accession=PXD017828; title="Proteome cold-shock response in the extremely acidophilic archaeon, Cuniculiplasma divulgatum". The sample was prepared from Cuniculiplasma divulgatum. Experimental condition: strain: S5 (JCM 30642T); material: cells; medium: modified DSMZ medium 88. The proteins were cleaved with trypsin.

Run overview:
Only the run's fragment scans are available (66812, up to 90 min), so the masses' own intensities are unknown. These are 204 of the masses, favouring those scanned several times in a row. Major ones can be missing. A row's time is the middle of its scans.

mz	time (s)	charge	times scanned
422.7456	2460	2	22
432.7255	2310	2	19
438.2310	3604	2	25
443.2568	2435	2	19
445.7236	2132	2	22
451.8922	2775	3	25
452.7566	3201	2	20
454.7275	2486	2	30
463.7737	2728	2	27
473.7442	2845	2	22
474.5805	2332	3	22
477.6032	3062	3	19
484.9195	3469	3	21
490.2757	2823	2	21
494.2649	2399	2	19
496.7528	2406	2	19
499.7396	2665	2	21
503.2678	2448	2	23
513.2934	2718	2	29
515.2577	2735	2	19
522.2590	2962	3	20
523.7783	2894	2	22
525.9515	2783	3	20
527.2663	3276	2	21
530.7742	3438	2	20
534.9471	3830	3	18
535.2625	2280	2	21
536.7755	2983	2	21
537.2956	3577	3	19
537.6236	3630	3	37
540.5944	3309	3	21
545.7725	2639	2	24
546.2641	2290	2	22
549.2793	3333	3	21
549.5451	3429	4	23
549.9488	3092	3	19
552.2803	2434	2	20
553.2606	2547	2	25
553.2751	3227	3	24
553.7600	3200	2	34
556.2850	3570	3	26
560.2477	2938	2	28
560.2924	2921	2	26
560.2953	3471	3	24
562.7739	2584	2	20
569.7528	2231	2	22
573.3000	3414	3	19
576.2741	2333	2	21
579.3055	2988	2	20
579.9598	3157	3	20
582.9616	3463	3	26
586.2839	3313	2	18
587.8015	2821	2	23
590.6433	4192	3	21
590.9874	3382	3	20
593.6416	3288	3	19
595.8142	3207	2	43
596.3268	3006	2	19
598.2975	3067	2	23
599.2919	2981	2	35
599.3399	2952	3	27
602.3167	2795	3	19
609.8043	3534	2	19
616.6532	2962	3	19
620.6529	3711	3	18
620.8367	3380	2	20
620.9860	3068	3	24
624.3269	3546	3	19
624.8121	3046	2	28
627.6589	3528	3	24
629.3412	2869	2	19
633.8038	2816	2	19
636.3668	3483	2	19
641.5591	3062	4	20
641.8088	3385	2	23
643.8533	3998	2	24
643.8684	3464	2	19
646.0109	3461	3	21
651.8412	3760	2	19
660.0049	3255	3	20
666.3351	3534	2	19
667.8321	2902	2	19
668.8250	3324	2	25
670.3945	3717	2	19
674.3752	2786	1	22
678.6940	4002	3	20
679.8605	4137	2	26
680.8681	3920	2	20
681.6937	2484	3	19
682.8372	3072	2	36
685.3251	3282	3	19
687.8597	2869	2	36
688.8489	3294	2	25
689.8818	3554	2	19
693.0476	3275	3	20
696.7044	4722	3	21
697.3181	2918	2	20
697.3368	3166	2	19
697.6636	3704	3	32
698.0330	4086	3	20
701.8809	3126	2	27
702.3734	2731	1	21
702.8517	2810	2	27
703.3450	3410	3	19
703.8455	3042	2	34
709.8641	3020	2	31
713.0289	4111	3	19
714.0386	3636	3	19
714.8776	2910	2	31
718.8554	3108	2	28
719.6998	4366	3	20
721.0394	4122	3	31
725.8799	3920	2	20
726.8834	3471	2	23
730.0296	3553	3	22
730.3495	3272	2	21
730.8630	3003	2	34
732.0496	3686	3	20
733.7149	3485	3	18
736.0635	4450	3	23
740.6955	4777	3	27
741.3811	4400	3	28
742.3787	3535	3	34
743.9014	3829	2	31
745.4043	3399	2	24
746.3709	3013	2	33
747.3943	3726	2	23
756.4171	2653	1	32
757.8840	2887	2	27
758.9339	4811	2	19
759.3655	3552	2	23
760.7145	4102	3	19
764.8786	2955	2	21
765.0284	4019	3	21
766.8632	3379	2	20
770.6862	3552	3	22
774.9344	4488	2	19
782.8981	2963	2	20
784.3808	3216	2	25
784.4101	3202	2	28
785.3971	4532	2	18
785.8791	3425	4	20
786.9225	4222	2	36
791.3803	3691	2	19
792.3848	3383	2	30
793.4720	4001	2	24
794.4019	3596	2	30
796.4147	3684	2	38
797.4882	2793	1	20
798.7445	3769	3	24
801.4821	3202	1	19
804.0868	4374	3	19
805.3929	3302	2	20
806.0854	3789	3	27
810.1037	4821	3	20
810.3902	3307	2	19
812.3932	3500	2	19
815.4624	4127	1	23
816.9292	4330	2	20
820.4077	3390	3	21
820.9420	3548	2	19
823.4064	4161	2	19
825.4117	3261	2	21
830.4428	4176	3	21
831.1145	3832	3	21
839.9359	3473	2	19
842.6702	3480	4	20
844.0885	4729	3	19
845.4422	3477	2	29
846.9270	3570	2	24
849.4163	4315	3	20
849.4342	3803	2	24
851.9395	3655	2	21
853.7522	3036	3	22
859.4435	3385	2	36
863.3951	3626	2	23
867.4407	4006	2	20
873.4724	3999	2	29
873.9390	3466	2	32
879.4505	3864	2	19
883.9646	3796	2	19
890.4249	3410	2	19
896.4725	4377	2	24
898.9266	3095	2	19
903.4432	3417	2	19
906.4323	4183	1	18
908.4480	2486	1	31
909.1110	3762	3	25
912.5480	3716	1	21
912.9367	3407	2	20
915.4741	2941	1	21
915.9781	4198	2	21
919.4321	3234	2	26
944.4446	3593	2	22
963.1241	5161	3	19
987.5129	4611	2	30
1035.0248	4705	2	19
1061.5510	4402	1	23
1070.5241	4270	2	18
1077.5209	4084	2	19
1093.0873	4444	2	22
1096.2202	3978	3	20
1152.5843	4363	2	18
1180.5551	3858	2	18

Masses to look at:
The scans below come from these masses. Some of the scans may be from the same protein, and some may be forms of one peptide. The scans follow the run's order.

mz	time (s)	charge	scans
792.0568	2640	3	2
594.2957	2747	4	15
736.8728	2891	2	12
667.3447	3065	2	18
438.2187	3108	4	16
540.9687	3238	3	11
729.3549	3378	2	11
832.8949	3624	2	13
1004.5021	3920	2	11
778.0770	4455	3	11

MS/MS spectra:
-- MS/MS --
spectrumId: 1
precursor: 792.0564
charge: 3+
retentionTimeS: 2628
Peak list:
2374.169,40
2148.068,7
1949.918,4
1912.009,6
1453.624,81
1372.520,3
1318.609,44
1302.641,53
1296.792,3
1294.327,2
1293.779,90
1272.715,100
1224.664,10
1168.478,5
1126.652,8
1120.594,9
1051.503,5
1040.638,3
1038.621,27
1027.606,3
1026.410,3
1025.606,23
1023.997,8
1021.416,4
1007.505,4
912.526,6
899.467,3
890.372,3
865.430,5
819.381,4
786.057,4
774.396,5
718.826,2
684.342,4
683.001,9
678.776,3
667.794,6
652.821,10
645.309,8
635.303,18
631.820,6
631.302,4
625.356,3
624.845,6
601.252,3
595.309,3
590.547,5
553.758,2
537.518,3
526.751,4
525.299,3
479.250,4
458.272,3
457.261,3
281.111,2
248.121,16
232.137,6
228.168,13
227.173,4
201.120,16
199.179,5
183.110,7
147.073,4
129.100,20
Interpreted peaks:
- a2, 201.120
- y18(3+), 683.001
- precursor-H2O(3+), 786.057
- y15(2+), 865.430
- y18(2+), 1023.997
- y8, 1051.503
- y17, 1949.918
- precursor, 2374.169
Hits: {"EVVPGYAGGHVEKPTYQQVC[+57.0215]R": "uncertain"}

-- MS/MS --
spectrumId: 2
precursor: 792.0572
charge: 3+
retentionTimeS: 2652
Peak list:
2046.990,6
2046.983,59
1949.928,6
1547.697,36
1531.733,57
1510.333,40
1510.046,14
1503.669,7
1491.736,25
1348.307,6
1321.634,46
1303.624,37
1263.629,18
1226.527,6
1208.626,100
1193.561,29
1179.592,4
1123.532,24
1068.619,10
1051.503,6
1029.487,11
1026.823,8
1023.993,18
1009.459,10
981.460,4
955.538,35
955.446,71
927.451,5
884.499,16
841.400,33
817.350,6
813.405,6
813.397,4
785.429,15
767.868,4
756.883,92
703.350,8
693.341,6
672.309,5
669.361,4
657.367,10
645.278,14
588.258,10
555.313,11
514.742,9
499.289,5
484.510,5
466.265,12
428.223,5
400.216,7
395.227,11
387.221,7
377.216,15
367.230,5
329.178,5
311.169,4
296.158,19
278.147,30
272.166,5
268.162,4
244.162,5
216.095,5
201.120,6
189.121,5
Interpreted peaks:
- y18(2+), 1023.993
- y8, 1051.503
- y9, 1179.592
- y17, 1949.928
- y18, 2046.983
Hits: {"EVVPGYAGGHVEKPTYQQVC[+57.0215]R": "uncertain"}

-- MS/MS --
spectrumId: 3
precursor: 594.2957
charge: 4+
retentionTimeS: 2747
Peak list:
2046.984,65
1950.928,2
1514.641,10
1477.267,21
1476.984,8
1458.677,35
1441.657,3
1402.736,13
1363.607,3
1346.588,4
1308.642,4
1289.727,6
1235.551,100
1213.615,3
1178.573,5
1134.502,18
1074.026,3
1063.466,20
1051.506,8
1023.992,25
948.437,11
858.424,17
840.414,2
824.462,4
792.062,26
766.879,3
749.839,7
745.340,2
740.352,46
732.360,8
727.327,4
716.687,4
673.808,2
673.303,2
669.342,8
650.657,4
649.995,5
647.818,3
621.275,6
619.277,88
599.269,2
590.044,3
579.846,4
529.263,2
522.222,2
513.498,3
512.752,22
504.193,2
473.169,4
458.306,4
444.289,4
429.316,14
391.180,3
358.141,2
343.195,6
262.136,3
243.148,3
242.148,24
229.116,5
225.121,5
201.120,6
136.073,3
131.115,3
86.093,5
Interpreted peaks:
- a2, 201.120
- b2, 229.116
- precursor-NH3(4+), 590.044
- y17(3+), 650.657
- y5-NH3, 673.303
- precursor(3+), 792.062
- y18(2+), 1023.992
- y8, 1051.506
- y10, 1308.642
- b14-H2O, 1402.736
- y18, 2046.984
Hits: {"EVVPGYAGGHVEKPTYQQVC[+57.0215]R": "probable"}

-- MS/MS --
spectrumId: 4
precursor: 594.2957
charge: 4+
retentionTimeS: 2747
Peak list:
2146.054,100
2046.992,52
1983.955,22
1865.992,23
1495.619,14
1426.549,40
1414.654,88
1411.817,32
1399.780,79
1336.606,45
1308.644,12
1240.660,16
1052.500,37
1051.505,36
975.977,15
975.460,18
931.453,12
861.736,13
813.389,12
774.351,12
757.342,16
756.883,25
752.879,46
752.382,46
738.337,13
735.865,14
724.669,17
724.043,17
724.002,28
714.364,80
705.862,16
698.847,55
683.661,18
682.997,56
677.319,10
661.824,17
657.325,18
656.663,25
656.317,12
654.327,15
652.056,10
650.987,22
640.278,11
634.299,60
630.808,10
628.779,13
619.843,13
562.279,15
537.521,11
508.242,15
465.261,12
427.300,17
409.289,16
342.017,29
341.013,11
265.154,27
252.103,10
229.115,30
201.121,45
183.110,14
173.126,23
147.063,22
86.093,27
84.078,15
The same precursor as scan 3 and at about the same time. Recurring here: that scan's b2, y8, y10 and y18.
Interpreted peaks:
- a2, 201.121
- b2, 229.115
- y4, 562.279
- y18(3+), 682.997
- b15-H2O(2+), 752.382
- b15-NH3(2+), 752.879
- y17(2+), 975.460
- y8, 1051.505
- y8 13C, 1052.500
- y10, 1308.644
- y18, 2046.992
- y19, 2146.054
Hits: {"EVVPGYAGGHVEKPTYQQVC[+57.0215]R": "probable"}

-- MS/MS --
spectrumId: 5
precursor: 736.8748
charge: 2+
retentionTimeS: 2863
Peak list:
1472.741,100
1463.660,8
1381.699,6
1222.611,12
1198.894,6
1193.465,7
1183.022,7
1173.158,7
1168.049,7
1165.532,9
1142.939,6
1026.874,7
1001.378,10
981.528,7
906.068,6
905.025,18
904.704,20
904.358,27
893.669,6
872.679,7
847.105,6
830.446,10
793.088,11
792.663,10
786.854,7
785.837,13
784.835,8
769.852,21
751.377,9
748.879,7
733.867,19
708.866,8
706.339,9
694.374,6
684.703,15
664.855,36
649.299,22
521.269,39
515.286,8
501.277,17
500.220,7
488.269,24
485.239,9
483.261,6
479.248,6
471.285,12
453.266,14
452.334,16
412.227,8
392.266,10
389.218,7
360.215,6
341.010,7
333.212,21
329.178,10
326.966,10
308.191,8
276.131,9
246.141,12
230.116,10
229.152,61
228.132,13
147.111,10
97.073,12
Interpreted peaks: none
Hits: none found

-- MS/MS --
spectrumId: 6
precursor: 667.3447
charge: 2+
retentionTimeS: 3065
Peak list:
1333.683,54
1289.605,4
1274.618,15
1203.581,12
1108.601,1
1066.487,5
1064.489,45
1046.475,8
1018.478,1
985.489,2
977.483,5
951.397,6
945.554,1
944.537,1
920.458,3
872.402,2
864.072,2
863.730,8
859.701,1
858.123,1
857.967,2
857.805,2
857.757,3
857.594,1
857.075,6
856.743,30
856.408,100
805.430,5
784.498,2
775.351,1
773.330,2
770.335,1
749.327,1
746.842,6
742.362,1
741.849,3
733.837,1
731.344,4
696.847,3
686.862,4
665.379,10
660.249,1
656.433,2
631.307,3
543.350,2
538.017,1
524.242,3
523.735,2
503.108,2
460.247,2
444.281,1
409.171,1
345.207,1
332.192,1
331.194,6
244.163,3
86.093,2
Interpreted peaks:
- y2, 244.163
- y3, 331.194
- y4, 444.281
- y5, 543.350
- y6, 656.433
- b5-H2O, 660.249
- b6-H2O, 773.330
- y7, 784.498
- b7-H2O, 872.402
- y8, 944.537
- b8-H2O, 985.489
- precursor, 1333.683
Hits: {"EPYC[+57.0215]QLVISPK": "probable"}

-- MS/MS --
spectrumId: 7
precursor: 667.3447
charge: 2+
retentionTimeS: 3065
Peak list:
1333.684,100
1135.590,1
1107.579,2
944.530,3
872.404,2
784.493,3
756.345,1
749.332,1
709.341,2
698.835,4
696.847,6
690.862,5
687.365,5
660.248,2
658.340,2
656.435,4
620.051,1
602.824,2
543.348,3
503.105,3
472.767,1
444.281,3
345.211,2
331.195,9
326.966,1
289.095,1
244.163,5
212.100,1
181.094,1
Same precursor as scan 6 and at about the same time. Recurring here: scan 6's y2, y3, y4, y5, y6, y7 and y8.
Interpreted peaks:
- y2, 244.163
- y3, 331.195
- y4, 444.281
- y8(2+), 472.767
- y5, 543.348
- y10(2+), 602.824
- y6, 656.435
- precursor-H2O(2+), 658.340
- b5-H2O, 660.248
- y7, 784.493
- b7-H2O, 872.404
- y8, 944.530
- y9, 1107.579
- precursor, 1333.684
Hits: {"EPYC[+57.0215]QLVISPK": "secure"}

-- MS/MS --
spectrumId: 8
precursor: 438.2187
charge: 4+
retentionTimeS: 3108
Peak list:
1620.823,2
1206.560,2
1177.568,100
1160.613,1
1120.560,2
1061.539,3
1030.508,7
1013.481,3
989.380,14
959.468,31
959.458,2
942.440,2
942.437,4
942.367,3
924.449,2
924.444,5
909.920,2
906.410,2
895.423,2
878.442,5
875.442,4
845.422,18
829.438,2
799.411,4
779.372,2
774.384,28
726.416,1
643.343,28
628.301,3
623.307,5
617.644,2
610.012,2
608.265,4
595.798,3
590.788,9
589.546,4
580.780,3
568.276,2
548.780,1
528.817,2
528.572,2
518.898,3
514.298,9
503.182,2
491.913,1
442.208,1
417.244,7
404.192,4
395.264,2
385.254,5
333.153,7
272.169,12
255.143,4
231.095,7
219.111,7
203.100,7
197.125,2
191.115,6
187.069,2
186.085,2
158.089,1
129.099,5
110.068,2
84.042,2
Interpreted peaks: none
Hits: no peptide assigned

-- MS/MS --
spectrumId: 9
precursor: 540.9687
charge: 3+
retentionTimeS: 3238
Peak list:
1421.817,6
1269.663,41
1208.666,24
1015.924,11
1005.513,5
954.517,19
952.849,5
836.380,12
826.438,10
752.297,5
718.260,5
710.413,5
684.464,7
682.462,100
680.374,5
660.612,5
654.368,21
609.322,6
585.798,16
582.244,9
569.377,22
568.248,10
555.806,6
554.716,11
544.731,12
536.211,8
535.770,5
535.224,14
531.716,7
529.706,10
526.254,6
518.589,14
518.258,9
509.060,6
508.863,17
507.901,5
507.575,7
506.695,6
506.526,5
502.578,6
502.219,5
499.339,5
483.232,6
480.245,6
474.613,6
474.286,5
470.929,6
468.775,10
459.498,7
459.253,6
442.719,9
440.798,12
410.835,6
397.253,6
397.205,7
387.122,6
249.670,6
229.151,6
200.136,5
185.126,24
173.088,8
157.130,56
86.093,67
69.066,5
Interpreted peaks:
- L/I immonium, 86.093
- y3, 397.253
- b6-NH3, 609.322
- y11(2+), 654.368
- y10, 1208.666
Hits: {"EAIVVNDEQIILHK": "uncertain"}

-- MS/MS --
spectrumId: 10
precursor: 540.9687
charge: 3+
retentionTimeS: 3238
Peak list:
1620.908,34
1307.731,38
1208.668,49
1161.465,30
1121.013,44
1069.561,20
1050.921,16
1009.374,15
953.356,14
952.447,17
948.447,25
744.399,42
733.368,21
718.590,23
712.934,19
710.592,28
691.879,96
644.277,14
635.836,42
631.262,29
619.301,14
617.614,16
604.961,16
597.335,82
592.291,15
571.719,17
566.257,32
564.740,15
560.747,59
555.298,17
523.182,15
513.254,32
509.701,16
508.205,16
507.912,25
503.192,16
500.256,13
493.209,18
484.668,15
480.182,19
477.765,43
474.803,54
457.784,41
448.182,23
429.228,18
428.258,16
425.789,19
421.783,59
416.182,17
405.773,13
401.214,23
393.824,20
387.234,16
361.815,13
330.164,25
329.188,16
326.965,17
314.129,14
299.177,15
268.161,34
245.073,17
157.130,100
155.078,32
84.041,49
Interpreted peaks:
- y9(2+), 555.298
- y10, 1208.668
- y11, 1307.731
Hits: {"EAIVVNDEQIILHK": "uncertain"}

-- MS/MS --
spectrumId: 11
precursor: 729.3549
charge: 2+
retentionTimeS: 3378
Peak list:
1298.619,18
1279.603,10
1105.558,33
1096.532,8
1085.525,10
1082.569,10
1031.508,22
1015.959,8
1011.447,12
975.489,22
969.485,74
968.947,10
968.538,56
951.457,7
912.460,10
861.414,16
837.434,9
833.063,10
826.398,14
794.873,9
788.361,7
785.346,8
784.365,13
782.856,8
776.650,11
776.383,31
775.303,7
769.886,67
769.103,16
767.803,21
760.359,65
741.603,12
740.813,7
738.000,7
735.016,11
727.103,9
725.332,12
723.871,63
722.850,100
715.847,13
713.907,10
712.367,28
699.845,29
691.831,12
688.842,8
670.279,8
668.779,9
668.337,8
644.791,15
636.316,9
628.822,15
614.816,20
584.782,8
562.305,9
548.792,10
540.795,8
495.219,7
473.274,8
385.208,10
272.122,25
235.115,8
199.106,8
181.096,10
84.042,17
Interpreted peaks:
- y8, 1011.447
Hits: {"SVIFYMSPEQEK": "uncertain"}

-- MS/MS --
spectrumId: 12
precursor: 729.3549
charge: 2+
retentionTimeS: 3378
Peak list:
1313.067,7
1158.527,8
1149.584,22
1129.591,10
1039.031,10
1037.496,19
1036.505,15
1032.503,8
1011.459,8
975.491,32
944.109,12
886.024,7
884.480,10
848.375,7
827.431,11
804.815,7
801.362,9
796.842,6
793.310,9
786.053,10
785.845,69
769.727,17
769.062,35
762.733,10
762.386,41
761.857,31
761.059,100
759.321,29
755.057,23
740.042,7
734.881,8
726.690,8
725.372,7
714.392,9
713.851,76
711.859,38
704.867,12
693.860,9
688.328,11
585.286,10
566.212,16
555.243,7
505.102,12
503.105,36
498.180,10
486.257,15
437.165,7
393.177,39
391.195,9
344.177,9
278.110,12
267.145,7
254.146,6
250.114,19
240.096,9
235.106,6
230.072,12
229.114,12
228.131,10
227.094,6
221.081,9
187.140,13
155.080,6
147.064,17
Interpreted peaks:
- y7, 848.375
- y8, 1011.459
- y9, 1158.527
Hits: {"SVIFYMSPEQEK": "probable"}

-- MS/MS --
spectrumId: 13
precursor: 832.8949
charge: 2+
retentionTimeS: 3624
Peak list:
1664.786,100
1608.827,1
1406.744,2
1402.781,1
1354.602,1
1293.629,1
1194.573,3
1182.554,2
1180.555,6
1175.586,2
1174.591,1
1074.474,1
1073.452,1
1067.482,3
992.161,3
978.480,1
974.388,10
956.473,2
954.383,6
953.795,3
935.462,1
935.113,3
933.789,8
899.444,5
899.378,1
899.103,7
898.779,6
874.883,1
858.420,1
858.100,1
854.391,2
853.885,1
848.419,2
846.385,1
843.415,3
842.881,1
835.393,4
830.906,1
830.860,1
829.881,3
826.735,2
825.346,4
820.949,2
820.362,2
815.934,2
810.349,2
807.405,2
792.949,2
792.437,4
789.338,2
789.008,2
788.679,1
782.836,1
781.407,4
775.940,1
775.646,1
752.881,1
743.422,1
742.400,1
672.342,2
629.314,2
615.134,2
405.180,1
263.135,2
Interpreted peaks:
- y3, 405.180
- y7, 825.346
- y8, 954.383
- y9, 1067.482
- y10, 1180.555
- y11, 1293.629
- precursor, 1664.786
Hits: {"ANEGILIEGFESDDR": "probable"}

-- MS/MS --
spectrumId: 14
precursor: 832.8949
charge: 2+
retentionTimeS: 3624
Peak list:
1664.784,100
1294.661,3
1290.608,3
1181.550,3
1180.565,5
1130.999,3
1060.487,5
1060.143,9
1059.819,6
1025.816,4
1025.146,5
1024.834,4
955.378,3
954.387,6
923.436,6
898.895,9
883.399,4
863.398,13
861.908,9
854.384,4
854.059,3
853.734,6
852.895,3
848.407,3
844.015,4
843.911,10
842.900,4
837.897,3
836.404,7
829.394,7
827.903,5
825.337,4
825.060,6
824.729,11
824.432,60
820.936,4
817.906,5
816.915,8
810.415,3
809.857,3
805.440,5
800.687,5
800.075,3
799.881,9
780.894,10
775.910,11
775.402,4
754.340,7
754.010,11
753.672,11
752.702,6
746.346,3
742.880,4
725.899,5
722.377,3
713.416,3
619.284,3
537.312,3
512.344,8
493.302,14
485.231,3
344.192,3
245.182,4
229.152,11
Same precursor as scan 13 and at about the same time. Shared peaks include scan 13's y7, y8 and y10.
Interpreted peaks:
- b5, 485.231
- y7, 825.337
- y8, 954.387
- y10, 1180.565
- precursor, 1664.784
Hits: {"ANEGILIEGFESDDR": "uncertain"}

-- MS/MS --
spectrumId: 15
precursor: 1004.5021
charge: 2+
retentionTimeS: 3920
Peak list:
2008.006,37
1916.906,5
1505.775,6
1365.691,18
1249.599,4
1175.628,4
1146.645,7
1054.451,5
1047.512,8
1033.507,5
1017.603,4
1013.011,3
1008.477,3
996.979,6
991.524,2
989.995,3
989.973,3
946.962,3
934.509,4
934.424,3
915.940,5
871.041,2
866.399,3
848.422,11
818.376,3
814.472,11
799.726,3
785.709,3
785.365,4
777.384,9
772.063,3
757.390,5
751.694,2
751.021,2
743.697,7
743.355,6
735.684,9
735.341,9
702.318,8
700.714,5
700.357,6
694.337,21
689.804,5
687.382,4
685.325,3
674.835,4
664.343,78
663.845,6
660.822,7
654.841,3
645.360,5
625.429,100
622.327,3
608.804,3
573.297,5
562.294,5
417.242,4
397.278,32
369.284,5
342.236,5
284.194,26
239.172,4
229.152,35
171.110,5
Interpreted peaks:
- y5, 562.294
- y7, 777.384
- b8-H2O, 785.365
- y8, 848.422
- b9, 934.424
- b10, 1047.512
- precursor, 2008.006
Hits: {"LSSSELGEMLLASQQTASR": "probable"}

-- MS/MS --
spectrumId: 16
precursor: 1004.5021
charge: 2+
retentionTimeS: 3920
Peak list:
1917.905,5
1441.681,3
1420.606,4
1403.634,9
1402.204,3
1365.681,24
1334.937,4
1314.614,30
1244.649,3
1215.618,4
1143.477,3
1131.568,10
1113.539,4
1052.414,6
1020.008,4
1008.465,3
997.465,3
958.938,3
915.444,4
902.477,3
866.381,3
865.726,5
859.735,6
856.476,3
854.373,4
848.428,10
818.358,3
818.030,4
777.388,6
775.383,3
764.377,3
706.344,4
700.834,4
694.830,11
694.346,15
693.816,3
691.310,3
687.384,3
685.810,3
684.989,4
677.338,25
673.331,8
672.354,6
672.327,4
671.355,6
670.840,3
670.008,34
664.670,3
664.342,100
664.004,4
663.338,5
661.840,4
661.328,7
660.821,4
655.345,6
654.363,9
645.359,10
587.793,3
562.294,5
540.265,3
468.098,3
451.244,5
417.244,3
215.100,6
Same precursor as scan 15 and at about the same time. Shared peaks include that scan's y5, y7 and y8.
Interpreted peaks:
- y5, 562.294
- y6-H2O, 672.354
- y6-NH3, 673.331
- y7, 777.388
- y8, 848.428
Hits: {"LSSSELGEMLLASQQTASR": "uncertain"}

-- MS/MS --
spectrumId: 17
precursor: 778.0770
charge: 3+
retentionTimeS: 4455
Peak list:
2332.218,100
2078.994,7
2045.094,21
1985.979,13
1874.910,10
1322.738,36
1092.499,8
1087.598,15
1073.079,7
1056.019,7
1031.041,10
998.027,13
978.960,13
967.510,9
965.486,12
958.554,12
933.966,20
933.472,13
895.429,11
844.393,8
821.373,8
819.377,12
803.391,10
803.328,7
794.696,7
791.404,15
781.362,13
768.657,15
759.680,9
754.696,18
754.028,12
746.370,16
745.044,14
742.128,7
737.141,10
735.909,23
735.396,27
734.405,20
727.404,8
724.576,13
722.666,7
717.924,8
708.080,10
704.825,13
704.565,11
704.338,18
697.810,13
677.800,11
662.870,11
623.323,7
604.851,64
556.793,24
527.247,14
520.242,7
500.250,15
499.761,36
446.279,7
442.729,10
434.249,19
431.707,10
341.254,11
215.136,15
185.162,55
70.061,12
Interpreted peaks:
- y3-H2O, 341.254
- b11(2+), 623.323
- y8, 958.554
- b17-NH3(2+), 978.960
- y9, 1087.598
- y17, 2045.094
- precursor, 2332.218
Hits: {"STVYLKDPNNLEDEIIEVIK": "uncertain", "VEDGKAKIMWSEEIIDTIVR": "outside chance"}
More than one sequence is compatible with the scan.

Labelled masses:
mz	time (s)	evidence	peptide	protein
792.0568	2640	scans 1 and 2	EVVPGYAGGHVEKPTYQQVC[+57.0215]R (uncertain)	msrA, if the peptide is right
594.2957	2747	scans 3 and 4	EVVPGYAGGHVEKPTYQQVC[+57.0215]R	msrA
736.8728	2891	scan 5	unknown	-
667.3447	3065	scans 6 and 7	EPYC[+57.0215]QLVISPK	msrA
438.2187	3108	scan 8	unknown	-
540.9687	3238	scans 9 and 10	EAIVVNDEQIILHK (uncertain)	purL, if the peptide is right
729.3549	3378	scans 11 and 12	SVIFYMSPEQEK	msrA
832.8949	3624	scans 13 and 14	ANEGILIEGFESDDR	ribK
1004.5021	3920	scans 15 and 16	LSSSELGEMLLASQQTASR	ribK
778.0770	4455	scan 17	STVYLKDPNNLEDEIIEVIK (uncertain)	purL, if the peptide is right

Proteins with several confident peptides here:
- Scans 3, 4, 6, 7 and 12: 3 peptides of Peptide methionine sulfoxide reductase MsrA (msrA, A0A1N5V4U1). These scans cover residues 28-48, 97-108 and 154-164 of its 178 residues. Scans 1, 2 and 11 may belong here too.
- Scans 13 and 15: 2 peptides of Riboflavin kinase (ribK, A0A1N5V0W9). These scans cover residues 33-51 and 156-170 of its 229 residues. Scans 14 and 16 may belong here too.